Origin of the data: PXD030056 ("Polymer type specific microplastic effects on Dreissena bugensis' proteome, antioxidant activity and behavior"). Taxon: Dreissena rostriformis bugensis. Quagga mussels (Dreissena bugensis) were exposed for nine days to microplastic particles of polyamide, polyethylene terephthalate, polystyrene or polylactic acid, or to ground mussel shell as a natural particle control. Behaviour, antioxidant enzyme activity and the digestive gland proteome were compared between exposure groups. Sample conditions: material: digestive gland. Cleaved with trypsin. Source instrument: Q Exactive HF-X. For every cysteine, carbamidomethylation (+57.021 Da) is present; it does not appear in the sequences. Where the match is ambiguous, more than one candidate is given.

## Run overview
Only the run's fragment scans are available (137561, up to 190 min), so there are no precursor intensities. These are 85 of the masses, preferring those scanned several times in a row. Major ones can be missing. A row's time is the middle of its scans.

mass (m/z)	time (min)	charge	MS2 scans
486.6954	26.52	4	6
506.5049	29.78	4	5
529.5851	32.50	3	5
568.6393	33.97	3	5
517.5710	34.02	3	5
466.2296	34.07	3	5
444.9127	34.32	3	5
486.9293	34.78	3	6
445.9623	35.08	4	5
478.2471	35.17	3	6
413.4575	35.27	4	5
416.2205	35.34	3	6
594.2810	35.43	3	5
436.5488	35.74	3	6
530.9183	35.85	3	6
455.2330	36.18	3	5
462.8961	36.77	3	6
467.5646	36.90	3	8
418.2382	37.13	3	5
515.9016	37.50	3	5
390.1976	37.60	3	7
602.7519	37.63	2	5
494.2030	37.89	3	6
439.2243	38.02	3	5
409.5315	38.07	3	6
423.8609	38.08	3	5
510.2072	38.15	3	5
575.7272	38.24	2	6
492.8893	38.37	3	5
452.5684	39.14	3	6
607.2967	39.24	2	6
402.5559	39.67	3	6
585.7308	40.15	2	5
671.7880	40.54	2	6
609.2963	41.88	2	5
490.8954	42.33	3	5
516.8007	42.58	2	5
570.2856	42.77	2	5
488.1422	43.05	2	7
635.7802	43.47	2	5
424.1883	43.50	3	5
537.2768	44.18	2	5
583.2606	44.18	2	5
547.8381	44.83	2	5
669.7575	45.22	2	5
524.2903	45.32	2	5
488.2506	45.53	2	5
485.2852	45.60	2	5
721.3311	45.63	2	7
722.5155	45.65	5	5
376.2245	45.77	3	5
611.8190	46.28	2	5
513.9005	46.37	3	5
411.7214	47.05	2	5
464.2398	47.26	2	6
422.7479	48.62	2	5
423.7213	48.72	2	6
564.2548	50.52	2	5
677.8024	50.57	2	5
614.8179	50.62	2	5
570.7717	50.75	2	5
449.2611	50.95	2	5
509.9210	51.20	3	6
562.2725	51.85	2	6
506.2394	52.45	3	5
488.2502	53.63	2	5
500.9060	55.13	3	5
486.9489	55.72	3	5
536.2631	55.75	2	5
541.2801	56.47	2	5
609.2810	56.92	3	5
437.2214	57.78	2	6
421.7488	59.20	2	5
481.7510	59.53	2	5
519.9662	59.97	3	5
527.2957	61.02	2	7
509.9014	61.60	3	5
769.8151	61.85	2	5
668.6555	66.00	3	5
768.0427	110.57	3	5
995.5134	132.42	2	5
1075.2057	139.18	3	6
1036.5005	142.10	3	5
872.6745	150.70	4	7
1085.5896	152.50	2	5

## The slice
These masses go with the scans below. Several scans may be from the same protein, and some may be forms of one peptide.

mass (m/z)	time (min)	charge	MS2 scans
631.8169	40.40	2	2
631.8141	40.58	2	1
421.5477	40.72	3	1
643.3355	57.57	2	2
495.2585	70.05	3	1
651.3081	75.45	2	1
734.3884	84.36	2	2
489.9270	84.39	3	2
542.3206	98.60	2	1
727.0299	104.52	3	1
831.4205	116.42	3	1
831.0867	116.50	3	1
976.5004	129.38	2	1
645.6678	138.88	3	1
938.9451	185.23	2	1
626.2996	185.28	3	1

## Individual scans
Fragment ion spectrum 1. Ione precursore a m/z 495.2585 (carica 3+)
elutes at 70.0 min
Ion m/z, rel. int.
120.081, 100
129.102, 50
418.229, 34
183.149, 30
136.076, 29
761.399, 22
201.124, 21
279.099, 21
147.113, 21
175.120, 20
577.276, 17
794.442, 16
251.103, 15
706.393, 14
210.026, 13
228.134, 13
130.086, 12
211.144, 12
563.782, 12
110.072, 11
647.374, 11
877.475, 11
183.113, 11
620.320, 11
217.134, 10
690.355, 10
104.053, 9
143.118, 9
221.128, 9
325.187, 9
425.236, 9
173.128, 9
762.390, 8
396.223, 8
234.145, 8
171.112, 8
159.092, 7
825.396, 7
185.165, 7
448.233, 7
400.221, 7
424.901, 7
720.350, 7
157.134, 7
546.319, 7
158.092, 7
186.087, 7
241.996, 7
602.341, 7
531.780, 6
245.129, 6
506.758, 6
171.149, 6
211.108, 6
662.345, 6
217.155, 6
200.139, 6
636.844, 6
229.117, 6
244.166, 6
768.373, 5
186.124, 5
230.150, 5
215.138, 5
Call: FPLNAM(ox)FSK(me)PSSK
How sure: moderate, 80%
Not ruled out: something unlisted, very low, 20%
Interpreted peaks: 104.05 is imm. M, 120.08 is imm. F, 129.10 is y1-H2O, 130.09 is y1-NH3, 147.11 is y1, 217.13 is a2, 234.15 is y2, 245.13 is b2, 325.19 is internal PLN, 396.22 is internal PLNA, 400.22 is y4-H2O, 418.23 is y4, 506.76 is y9++, 531.78 is y10-CH4SO++, 563.78 is y10++, 620.32 is y11++, 647.37 is y6, 794.44 is y7, 877.48 is y8-CH4SO

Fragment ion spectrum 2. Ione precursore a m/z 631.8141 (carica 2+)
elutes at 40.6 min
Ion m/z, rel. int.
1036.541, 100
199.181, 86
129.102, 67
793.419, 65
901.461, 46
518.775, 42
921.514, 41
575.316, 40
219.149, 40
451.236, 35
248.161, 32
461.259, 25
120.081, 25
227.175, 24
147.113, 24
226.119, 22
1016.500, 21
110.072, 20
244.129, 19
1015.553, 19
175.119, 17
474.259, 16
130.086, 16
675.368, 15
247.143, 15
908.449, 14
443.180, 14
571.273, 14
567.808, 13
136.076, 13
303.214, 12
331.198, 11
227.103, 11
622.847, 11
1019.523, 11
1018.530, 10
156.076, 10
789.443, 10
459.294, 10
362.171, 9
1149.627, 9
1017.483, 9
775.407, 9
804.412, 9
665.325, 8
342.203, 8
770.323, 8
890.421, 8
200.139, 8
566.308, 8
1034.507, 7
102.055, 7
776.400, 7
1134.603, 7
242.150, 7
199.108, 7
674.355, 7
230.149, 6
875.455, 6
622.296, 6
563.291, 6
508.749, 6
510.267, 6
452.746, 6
Call: VFDPETDKPSK
How sure: very high, 99%
Interpreted peaks: 102.06 is imm. E, 120.08 is imm. F, 129.10 is y1-H2O, 130.09 is y1-NH3, 147.11 is y1, 219.15 is a2, 247.14 is b2, 331.20 is y3, 362.17 is b3, 443.18 is internal DPET, 451.24 is y8++, 459.29 is y4, 508.75 is y9++, 571.27 is internal PETDK, 675.37 is y6, 804.41 is y7, 901.46 is y8, 1016.50 is y9

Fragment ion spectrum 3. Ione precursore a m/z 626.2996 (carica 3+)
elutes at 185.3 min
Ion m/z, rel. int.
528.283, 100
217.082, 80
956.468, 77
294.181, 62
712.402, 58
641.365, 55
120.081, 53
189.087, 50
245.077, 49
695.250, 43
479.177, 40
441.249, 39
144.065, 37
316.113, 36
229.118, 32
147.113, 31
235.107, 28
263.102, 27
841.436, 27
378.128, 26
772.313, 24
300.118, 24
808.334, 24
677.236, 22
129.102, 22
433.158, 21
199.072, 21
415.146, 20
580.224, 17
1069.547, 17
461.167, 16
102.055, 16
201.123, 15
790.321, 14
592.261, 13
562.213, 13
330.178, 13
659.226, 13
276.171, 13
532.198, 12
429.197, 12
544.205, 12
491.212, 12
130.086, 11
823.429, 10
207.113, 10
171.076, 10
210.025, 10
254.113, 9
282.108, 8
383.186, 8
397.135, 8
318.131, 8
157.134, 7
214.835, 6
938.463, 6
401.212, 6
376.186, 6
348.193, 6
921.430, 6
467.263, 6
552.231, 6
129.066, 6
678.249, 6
Call: DTTDFDIIDEAISFFK
How sure: very high, 99%
Interpreted peaks: 102.06 is imm. E, 120.08 is imm. F, 129.10 is y1-H2O, 130.09 is y1-NH3, 147.11 is y1, 189.09 is a2, 199.07 is b2-H2O, 201.12 is internal IS, 207.11 is internal SF-CO, 217.08 is b2, 229.12 is internal DI, 235.11 is internal SF, 245.08 is internal DE, 263.10 is internal DF, 276.17 is y2-H2O, 294.18 is y2, 300.12 is b3-H2O, 316.11 is internal DEA, 318.13 is b3, 348.19 is y6-NH3++, 376.19 is internal FDI, 378.13 is internal DFD, 415.15 is b4-H2O, 429.20 is internal IDEA, 433.16 is b4, 441.25 is y3, 479.18 is internal TDFD, 491.21 is internal DFDI, 528.28 is y4, 552.23 is a5, 562.21 is b5-H2O, 580.22 is b5, 641.37 is y5, 677.24 is b6-H2O, 695.25 is b6, 712.40 is y6, 790.32 is b7-H2O, 808.33 is b7, 823.43 is y7-H2O, 841.44 is y7, 938.46 is y8-H2O, 956.47 is y8, 1069.55 is y9

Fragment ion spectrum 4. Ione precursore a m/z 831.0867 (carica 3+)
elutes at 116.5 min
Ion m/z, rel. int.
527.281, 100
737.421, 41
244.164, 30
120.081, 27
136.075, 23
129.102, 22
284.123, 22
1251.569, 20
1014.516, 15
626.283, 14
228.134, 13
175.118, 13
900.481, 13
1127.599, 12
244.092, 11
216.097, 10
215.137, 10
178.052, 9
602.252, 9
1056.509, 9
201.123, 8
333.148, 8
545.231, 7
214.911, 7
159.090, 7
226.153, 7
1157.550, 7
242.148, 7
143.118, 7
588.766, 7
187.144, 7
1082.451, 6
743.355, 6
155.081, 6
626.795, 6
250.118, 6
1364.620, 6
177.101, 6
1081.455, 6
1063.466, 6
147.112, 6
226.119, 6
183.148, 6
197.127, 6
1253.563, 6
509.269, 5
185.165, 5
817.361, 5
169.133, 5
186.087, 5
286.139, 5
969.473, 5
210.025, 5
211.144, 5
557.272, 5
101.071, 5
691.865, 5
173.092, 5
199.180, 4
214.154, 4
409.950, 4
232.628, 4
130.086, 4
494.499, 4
Call: NEGQKEMYTLGIINYPIPGEPK
How sure: very high, 99%
Interpreted peaks: 101.07 is imm. Q, 129.10 is y1-H2O, 130.09 is y1-NH3, 136.08 is imm. Y, 147.11 is y1, 155.08 is internal PG, 183.15 is internal PI-CO, 186.09 is internal GQ, 187.14 is internal TL-CO, 197.13 is internal TL-H2O, 211.14 is internal PI, 215.14 is internal TL, 216.10 is a2, 226.15 is y2-H2O, 228.13 is internal IN, 244.09 is b2, 244.16 is y2, 284.12 is internal PGE, 509.27 is y5-H2O, 527.28 is y5, 557.27 is b5, 588.77 is b10-H2O++, 626.28 is b11++, 737.42 is y7, 817.36 is b7, 900.48 is y8, 1014.52 is y9, 1063.47 is b9-H2O, 1081.46 is b9, 1082.45 is b9 isotope, 1127.60 is y10, 1251.57 is b11

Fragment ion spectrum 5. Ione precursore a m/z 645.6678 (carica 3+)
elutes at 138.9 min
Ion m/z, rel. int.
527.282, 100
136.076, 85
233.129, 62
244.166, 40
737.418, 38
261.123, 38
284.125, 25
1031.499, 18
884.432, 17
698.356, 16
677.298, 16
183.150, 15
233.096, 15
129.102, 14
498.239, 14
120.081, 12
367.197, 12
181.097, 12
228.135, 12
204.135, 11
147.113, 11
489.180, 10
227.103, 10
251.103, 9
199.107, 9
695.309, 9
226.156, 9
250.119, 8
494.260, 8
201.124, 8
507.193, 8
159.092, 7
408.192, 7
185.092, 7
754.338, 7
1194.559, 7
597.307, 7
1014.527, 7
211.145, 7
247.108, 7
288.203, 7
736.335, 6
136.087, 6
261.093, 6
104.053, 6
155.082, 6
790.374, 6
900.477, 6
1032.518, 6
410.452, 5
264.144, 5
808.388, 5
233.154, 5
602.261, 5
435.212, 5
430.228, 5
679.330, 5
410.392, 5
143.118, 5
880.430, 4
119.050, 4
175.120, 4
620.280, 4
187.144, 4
Against scan 4, this peptide measures about 556.26 Da lighter. The peaks in common include that scan's y1, y2, y5, y7, y8 and y9. Shifted by that mass: scan 4's b11 to 695.31 (b6 here).
Call: EMYTLGIINYPIPGEPK
How sure: very high, 99%
Interpreted peaks: 104.05 is imm. M, 129.10 is y1-H2O, 136.08 is imm. Y, 147.11 is y1, 155.08 is internal PG, 183.15 is internal PI-CO, 199.11 is internal EP-CO, 211.15 is internal PI, 226.16 is y2-H2O, 227.10 is internal EP, 228.14 is internal IN, 233.10 is a2, 233.13 is internal YP-CO, 244.17 is y2, 261.09 is b2, 261.12 is internal YP, 264.14 is y5++, 284.13 is internal PGE, 430.23 is y4, 494.26 is internal PIPGE, 507.19 is b4-H2O, 527.28 is y5, 620.28 is b5-H2O, 677.30 is b6-H2O, 695.31 is b6, 737.42 is y7, 790.37 is b7-H2O, 808.39 is b7, 900.48 is y8, 1014.53 is y9

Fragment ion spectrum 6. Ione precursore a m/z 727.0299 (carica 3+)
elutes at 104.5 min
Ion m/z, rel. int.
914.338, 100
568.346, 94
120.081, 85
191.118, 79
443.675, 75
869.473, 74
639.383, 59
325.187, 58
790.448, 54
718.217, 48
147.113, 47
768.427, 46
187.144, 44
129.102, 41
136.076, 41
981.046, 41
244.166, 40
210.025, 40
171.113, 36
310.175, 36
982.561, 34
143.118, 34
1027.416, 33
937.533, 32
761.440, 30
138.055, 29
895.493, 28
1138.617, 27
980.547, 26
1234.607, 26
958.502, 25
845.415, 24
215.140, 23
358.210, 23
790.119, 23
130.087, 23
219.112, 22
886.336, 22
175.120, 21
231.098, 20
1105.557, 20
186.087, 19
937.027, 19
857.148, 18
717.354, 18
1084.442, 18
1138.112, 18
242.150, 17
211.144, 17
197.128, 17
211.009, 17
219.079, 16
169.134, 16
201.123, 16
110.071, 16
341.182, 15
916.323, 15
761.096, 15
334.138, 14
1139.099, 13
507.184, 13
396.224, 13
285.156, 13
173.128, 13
Call: unidentified

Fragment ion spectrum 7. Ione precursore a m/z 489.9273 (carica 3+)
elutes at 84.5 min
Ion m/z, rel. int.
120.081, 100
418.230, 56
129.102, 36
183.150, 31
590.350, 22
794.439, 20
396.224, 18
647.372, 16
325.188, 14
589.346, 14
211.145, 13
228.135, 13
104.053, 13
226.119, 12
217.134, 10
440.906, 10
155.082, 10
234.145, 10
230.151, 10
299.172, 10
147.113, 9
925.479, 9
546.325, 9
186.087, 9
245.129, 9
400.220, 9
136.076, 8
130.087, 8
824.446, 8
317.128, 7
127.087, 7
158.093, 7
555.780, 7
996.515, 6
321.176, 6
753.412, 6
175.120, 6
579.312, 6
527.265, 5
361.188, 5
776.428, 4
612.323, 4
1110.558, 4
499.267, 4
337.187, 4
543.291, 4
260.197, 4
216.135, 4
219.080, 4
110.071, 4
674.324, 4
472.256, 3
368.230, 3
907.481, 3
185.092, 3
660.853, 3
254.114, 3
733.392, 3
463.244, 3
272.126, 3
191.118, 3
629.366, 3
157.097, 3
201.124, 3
Call: FPLNAMFSK(me)PSSK
How sure: low, 55%
Not ruled out: something unlisted, low, 45%
Interpreted peaks: 104.05 is imm. M, 120.08 is imm. F, 129.10 is y1-H2O, 130.09 is y1-NH3, 147.11 is y1, 157.10 is internal PS-CO, 158.09 is internal NA-CO, 183.15 is internal PL-CO, 185.09 is internal PS, 186.09 is internal NA, 211.15 is internal PL, 216.14 is y2-H2O, 217.13 is a2, 228.14 is internal LN, 230.15 is internal SK(me), 234.15 is y2, 245.13 is b2, 254.11 is internal PSS-H2O, 272.13 is internal PSS, 299.17 is internal LNA, 317.13 is internal NAM, 321.18 is y3, 325.19 is internal PLN, 396.22 is internal PLNA, 400.22 is y4-H2O, 418.23 is y4, 440.91 is y12+++, 463.24 is y8++, 472.26 is b4, 527.27 is internal PLNAM, 543.29 is b5, 555.78 is y10++, 612.32 is y11++, 629.37 is y6-H2O, 647.37 is y6, 660.85 is y12++, 674.32 is b6, 776.43 is y7-H2O, 794.44 is y7, 907.48 is y8-H2O, 925.48 is y8, 996.52 is y9, 1110.56 is y10

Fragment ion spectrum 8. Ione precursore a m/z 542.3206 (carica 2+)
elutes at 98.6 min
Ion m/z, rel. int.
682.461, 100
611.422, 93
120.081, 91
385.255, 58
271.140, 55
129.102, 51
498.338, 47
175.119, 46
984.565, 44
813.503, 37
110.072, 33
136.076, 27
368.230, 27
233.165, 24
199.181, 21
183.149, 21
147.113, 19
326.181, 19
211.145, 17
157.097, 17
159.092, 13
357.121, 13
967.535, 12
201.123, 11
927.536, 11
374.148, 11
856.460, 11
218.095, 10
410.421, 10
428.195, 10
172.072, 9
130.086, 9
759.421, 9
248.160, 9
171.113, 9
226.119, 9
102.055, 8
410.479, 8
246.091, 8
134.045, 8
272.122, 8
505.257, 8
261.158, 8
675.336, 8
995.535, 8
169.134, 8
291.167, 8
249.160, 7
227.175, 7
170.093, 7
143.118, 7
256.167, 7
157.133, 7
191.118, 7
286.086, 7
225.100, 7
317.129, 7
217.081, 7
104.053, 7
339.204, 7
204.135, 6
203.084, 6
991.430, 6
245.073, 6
Call: VGNMALLPLR
How sure: very high, 99%
Interpreted peaks: 104.05 is imm. M, 129.10 is a2, 157.10 is b2, 172.07 is internal GN, 175.12 is y1, 183.15 is internal LP-CO, 199.18 is internal LL-CO, 203.08 is internal MA, 211.15 is internal LP, 218.10 is internal NM-CO, 227.18 is internal LL, 246.09 is internal NM, 271.14 is b3, 317.13 is internal NMA, 368.23 is y3-NH3, 374.15 is internal GNMA, 385.26 is y3, 498.34 is y4, 611.42 is y5, 682.46 is y6, 813.50 is y7, 927.54 is y8, 967.54 is y9-NH3, 984.57 is y9

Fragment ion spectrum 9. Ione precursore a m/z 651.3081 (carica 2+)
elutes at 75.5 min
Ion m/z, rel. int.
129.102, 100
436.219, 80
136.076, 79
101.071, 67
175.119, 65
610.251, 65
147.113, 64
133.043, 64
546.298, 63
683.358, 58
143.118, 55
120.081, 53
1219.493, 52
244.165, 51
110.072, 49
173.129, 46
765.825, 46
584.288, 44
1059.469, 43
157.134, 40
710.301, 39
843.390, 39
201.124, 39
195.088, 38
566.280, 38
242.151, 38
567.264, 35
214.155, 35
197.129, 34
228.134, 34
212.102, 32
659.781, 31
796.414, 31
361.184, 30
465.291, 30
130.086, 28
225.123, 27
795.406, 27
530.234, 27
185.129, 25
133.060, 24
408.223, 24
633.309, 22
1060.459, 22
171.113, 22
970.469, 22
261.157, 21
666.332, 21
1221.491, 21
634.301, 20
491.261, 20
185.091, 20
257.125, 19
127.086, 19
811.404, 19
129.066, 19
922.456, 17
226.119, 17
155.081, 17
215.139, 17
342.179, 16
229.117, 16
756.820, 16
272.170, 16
Call: unassigned

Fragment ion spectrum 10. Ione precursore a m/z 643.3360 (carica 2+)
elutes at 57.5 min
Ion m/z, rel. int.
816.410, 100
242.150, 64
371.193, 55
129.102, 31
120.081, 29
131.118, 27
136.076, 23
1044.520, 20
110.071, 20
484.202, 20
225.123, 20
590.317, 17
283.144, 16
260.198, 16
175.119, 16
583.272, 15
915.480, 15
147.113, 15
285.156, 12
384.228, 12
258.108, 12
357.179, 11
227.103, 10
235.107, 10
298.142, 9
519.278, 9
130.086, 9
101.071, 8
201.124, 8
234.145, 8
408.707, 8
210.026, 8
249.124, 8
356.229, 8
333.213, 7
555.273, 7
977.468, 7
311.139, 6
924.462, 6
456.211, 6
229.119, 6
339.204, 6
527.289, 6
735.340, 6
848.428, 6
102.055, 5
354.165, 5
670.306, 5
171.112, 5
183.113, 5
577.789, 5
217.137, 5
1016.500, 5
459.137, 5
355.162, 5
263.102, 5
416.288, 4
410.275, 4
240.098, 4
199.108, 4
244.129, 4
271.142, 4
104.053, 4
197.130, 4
Call: LQEVPEAGEVSK
How sure: very high, 99%
Interpreted peaks: 101.07 is imm. Q, 102.06 is imm. E, 129.10 is y1-H2O, 130.09 is y1-NH3, 147.11 is y1, 197.13 is internal VP, 199.11 is internal PE-CO, 201.12 is internal EV-CO, 225.12 is b2-NH3, 227.10 is internal PE, 229.12 is internal EV, 234.15 is y2, 240.10 is internal QE-H2O, 242.15 is b2, 258.11 is internal QE, 298.14 is internal PEA, 333.21 is y3, 354.17 is b3-NH3, 355.16 is internal PEAG, 357.18 is internal QEV, 371.19 is b3, 408.71 is y8++, 484.20 is internal PEAGE, 519.28 is y5, 577.79 is y11-H2O++, 583.27 is internal PEAGEV, 590.32 is y6, 816.41 is y8, 915.48 is y9, 1044.52 is y10

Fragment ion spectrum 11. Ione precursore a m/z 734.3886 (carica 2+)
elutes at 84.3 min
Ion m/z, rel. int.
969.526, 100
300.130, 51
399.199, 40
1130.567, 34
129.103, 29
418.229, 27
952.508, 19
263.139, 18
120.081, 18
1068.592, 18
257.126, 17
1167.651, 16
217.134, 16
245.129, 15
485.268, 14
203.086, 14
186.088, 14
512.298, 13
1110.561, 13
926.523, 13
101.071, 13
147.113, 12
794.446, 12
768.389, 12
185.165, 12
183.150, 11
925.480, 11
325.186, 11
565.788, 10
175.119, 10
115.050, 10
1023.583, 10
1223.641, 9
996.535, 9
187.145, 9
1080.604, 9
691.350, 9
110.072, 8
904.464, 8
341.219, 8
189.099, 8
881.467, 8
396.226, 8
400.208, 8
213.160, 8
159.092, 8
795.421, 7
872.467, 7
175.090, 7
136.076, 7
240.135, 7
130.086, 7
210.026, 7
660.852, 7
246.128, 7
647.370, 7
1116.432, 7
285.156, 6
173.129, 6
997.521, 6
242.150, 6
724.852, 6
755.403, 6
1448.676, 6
Call: FPLNAMFSK(me)PSSK
How sure: high, 90%
Interpreted peaks: 120.08 is imm. F, 129.10 is y1-H2O, 130.09 is y1-NH3, 147.11 is y1, 217.13 is a2, 245.13 is b2, 325.19 is internal PLN, 396.23 is internal PLNA, 418.23 is y4, 565.79 is b10-NH3++, 647.37 is y6, 660.85 is y12++, 794.45 is y7, 925.48 is y8, 1110.56 is y10, 1130.57 is b10-NH3, 1223.64 is y11

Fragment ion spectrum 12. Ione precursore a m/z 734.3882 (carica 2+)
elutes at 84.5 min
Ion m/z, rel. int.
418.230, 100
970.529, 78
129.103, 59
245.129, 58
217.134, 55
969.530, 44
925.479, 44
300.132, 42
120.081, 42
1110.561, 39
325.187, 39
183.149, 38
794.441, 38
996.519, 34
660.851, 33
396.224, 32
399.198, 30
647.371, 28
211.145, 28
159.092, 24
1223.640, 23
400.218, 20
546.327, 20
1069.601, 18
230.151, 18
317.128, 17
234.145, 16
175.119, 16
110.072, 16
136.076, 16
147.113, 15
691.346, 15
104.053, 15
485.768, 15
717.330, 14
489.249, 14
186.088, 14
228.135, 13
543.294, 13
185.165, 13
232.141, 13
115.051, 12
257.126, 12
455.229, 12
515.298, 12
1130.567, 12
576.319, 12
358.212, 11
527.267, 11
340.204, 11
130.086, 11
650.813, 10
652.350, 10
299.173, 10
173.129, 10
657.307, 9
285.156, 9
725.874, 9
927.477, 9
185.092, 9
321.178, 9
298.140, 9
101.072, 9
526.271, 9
Same precursor as scan 11 and at about the same time. Recurring here: scan 11's y1, y4, y6, y7, y8, y10, y11 and y12++.
Call: FPLNAMFSK(me)PSSK
How sure: low, 60%
Not ruled out: something unlisted, low, 40%
Interpreted peaks: 104.05 is imm. M, 120.08 is imm. F, 129.10 is y1-H2O, 130.09 is y1-NH3, 147.11 is y1, 183.15 is internal PL-CO, 185.09 is internal PS, 186.09 is internal NA, 211.15 is internal PL, 217.13 is a2, 228.14 is internal LN, 230.15 is internal SK(me), 234.15 is y2, 245.13 is b2, 299.17 is internal LNA, 317.13 is internal NAM, 321.18 is y3, 325.19 is internal PLN, 340.20 is b3-H2O, 358.21 is b3, 396.22 is internal PLNA, 400.22 is y4-H2O, 418.23 is y4, 455.23 is b4-NH3, 515.30 is a5, 526.27 is b5-NH3, 527.27 is internal PLNAM, 543.29 is b5, 647.37 is y6, 657.31 is b6-NH3, 660.85 is y12++, 725.87 is precursor-NH3++, 794.44 is y7, 925.48 is y8, 996.52 is y9, 1110.56 is y10, 1130.57 is b10-NH3, 1223.64 is y11

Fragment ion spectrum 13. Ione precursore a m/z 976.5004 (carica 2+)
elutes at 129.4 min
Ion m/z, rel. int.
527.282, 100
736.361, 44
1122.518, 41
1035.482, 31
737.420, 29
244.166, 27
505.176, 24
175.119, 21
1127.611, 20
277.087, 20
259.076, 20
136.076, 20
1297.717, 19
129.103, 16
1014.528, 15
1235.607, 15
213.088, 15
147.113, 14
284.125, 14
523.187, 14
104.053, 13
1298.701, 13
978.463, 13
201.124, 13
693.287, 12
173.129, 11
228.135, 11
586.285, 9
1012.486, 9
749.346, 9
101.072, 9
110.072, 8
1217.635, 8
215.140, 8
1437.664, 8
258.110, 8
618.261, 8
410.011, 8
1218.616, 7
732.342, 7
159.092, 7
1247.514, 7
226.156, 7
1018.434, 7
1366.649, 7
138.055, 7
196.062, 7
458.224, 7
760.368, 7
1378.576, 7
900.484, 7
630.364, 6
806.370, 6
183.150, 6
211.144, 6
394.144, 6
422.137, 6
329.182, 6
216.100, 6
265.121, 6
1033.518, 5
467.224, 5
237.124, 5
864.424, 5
Call: EM(ox)YTLGIINYPIPGEPK isolated at M+1
How sure: very high, 99%
Interpreted peaks: 104.05 is imm. M, 129.10 is y1-H2O, 136.08 is imm. Y, 147.11 is y1, 183.15 is internal PI-CO, 211.14 is internal PI, 213.09 is b2-CH4SO, 215.14 is internal TL, 226.16 is y2-H2O, 228.14 is internal IN, 244.17 is y2, 259.08 is b2-H2O, 277.09 is b2, 284.13 is internal PGE, 422.14 is b3-H2O, 523.19 is b4-H2O, 527.28 is y5, 693.29 is b6-H2O, 737.42 is y7, 806.37 is b7-H2O, 900.48 is y8, 1014.53 is y9, 1127.61 is y10, 1297.72 is y12

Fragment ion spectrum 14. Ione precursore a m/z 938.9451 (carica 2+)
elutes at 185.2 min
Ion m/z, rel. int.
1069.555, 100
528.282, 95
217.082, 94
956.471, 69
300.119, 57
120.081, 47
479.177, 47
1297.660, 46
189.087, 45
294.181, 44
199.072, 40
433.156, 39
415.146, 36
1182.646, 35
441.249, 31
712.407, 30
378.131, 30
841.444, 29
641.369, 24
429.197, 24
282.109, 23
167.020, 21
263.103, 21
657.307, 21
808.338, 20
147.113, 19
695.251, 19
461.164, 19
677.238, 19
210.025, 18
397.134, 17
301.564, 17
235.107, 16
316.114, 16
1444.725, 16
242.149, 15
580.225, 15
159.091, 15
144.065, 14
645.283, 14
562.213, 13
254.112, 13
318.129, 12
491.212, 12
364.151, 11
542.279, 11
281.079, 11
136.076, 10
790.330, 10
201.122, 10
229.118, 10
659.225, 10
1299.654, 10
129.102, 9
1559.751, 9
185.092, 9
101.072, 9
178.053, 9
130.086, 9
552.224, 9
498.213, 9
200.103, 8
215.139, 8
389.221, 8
The same neutral mass as scan 3, at another charge and at about the same time. Recurring here: scan 3's y2, y3, y4, y5, y6, y7, y8 and y9.
Call: DTTDFDIIDEAISFFK
How sure: very high, 99%
Interpreted peaks: 120.08 is imm. F, 129.10 is y1-H2O, 130.09 is y1-NH3, 147.11 is y1, 189.09 is a2, 199.07 is b2-H2O, 201.12 is internal IS, 217.08 is b2, 229.12 is internal DI, 235.11 is internal SF, 263.10 is internal DF, 294.18 is y2, 300.12 is b3-H2O, 316.11 is internal DEA, 318.13 is b3, 364.15 is internal TDF, 378.13 is internal DFD, 415.15 is b4-H2O, 429.20 is internal IDEA, 433.16 is b4, 441.25 is y3, 479.18 is internal TDFD, 491.21 is internal DFDI, 528.28 is y4, 562.21 is b5-H2O, 580.23 is b5, 641.37 is y5, 677.24 is b6-H2O, 695.25 is b6, 712.41 is y6, 790.33 is b7-H2O, 808.34 is b7, 841.44 is y7, 956.47 is y8, 1069.56 is y9, 1182.65 is y10, 1297.66 is y11, 1444.73 is y12, 1559.75 is y13

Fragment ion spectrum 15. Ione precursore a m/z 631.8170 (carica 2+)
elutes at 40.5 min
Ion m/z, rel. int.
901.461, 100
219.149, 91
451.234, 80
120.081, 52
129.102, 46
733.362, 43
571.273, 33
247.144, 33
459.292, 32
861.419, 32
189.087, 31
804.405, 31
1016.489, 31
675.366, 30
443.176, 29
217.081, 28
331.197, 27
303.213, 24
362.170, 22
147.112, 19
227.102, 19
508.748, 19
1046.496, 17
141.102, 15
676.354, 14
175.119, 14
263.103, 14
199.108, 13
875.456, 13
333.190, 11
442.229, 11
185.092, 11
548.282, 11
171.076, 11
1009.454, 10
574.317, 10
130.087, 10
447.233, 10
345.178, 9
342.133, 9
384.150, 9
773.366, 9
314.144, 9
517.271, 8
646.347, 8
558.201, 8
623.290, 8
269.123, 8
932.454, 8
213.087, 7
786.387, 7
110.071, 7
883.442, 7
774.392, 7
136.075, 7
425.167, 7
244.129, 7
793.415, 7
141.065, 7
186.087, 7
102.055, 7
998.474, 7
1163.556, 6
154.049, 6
The same precursor as scan 2 and at about the same time. The peaks in common include that scan's y3, y4, y6, y7, y8, y8++, y9 and y9++.
Call: VFDPETDKPSK
How sure: very high, 99%
Interpreted peaks: 102.06 is imm. E, 120.08 is imm. F, 129.10 is y1-H2O, 130.09 is y1-NH3, 147.11 is y1, 185.09 is internal PS, 189.09 is internal TD-CO, 199.11 is internal PE-CO, 213.09 is internal DP, 217.08 is internal TD, 219.15 is a2, 227.10 is internal PE, 244.13 is internal DK, 247.14 is b2, 263.10 is internal FD, 331.20 is y3, 345.18 is internal TDK, 362.17 is b3, 442.23 is y8-H2O++, 443.18 is internal DPET, 451.23 is y8++, 459.29 is y4, 508.75 is y9++, 571.27 is internal PETDK, 574.32 is y5, 675.37 is y6, 804.41 is y7, 883.44 is y8-H2O, 901.46 is y8, 998.47 is y9-H2O, 1016.49 is y9, 1163.56 is y10

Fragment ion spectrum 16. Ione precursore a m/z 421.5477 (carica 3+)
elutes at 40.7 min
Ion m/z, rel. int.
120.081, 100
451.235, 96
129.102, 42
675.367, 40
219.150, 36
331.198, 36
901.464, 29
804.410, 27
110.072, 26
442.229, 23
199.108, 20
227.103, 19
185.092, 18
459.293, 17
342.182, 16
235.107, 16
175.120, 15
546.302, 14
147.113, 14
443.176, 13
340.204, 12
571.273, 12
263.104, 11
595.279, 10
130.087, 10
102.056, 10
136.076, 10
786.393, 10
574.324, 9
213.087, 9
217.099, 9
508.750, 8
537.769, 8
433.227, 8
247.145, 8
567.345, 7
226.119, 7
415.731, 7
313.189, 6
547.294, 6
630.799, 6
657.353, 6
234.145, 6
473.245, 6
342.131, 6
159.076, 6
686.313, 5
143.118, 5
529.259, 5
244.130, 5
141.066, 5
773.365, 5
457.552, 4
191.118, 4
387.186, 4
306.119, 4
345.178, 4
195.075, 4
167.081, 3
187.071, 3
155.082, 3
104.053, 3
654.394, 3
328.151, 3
Same neutral mass as scan 15, in a different charge state and at about the same time. Recurring here: that scan's y3, y4, y5, y6, y7, y8, y8++ and y9++.
Call: VFDPETDKPSK
How sure: very high, 99%
Interpreted peaks: 102.06 is imm. E, 120.08 is imm. F, 129.10 is y1-H2O, 130.09 is y1-NH3, 147.11 is y1, 167.08 is internal PS-H2O, 185.09 is internal PS, 199.11 is internal PE-CO, 213.09 is internal DP, 219.15 is a2, 227.10 is internal PE, 234.15 is y2, 235.11 is internal FD-CO, 244.13 is internal DK, 247.15 is b2, 263.10 is internal FD, 313.19 is y3-H2O, 328.15 is internal PET, 331.20 is y3, 342.13 is internal DPE, 345.18 is internal TDK, 442.23 is y8-H2O++, 443.18 is internal DPET, 451.24 is y8++, 459.29 is y4, 508.75 is y9++, 571.27 is internal PETDK, 574.32 is y5, 657.35 is y6-H2O, 675.37 is y6, 786.39 is y7-H2O, 804.41 is y7, 901.46 is y8

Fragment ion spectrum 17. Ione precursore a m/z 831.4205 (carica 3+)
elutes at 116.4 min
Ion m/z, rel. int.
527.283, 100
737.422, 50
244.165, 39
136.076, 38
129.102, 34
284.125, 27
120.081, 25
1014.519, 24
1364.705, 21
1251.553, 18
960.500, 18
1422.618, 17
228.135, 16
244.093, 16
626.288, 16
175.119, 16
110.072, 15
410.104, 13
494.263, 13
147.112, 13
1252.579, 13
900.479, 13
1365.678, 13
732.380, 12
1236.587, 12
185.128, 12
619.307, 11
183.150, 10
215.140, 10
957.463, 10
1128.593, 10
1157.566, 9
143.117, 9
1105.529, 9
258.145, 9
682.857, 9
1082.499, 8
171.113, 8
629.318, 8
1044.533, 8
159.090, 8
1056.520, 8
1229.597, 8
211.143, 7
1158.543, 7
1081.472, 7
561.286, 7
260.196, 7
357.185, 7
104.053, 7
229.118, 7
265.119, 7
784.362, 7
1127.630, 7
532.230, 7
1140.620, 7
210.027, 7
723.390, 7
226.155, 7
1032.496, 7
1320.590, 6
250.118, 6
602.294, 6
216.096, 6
Call: NEGQKEMYTLGIINYPIPGEPK isolated at M+1
How sure: moderate, 75%
Not ruled out: NEGQKEMYTLGIIN(deam)YPIPGEPK, very low, 10%
Interpreted peaks under the best match: 104.05 is imm. M, 129.10 is y1-H2O, 136.08 is imm. Y, 143.12 is internal LG-CO, 147.11 is y1, 171.11 is internal LG, 183.15 is internal PI-CO, 211.14 is internal PI, 215.14 is internal TL, 216.10 is a2, 226.16 is y2-H2O, 228.14 is internal IN, 244.09 is b2, 244.17 is y2, 258.15 is internal KE, 265.12 is internal YT, 284.13 is internal PGE, 494.26 is internal PIPGE, 527.28 is y5, 532.23 is b9-H2O++, 626.29 is b11++, 737.42 is y7, 900.48 is y8, 1014.52 is y9, 1081.47 is b9, 1127.63 is y10, 1251.55 is b11

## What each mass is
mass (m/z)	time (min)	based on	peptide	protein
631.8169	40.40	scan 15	VFDPETDKPSK	Actin-related protein 2/3 complex subunit 3 (A0A9D4MYH8)
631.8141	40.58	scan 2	VFDPETDKPSK	Actin-related protein 2/3 complex subunit 3 (A0A9D4MYH8)
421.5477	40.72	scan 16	VFDPETDKPSK	Actin-related protein 2/3 complex subunit 3 (A0A9D4MYH8)
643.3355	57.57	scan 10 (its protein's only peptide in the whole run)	LQEVPEAGEVSK	Snurportin-1 (A0A9D4KHK3) (rests on one peptide)
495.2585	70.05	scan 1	FPLNAM(ox)FSK(me)PSSK (uncertain)	Actin-related protein 2/3 complex subunit 3 (A0A9D4MYH8), if the peptide is right
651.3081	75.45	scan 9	unknown	-
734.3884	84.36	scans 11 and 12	FPLNAMFSK(me)PSSK	Actin-related protein 2/3 complex subunit 3 (A0A9D4MYH8)
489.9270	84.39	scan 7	FPLNAMFSK(me)PSSK (uncertain)	Actin-related protein 2/3 complex subunit 3 (A0A9D4MYH8), if the peptide is right
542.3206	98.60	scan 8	VGNMALLPLR	Actin-related protein 2/3 complex subunit 3 (A0A9D4MYH8)
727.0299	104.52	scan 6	unknown	-
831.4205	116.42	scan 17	NEGQKEMYTLGIINYPIPGEPK isolated at M+1 (uncertain)	Actin-related protein 2/3 complex subunit 3 (A0A9D4MYH8)
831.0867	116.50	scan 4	NEGQKEMYTLGIINYPIPGEPK	Actin-related protein 2/3 complex subunit 3 (A0A9D4MYH8)
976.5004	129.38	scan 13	EM(ox)YTLGIINYPIPGEPK isolated at M+1	Actin-related protein 2/3 complex subunit 3 (A0A9D4MYH8)
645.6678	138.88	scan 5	EMYTLGIINYPIPGEPK	Actin-related protein 2/3 complex subunit 3 (A0A9D4MYH8)
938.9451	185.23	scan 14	DTTDFDIIDEAISFFK	Actin-related protein 2/3 complex subunit 3 (A0A9D4MYH8)
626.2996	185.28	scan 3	DTTDFDIIDEAISFFK	Actin-related protein 2/3 complex subunit 3 (A0A9D4MYH8)

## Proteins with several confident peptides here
- Scans 2, 3, 4, 5, 8, 11, 13, 14, 15, 16 and 17: 6 peptides of Actin-related protein 2/3 complex subunit 3 (DPMN_010265, A0A9D4MYH8, Dreissena polymorpha). These scans cover residues 15-24, 34-49, 88-122 and 147-157 of its 177 residues. Scans 1, 7 and 12 may belong here too.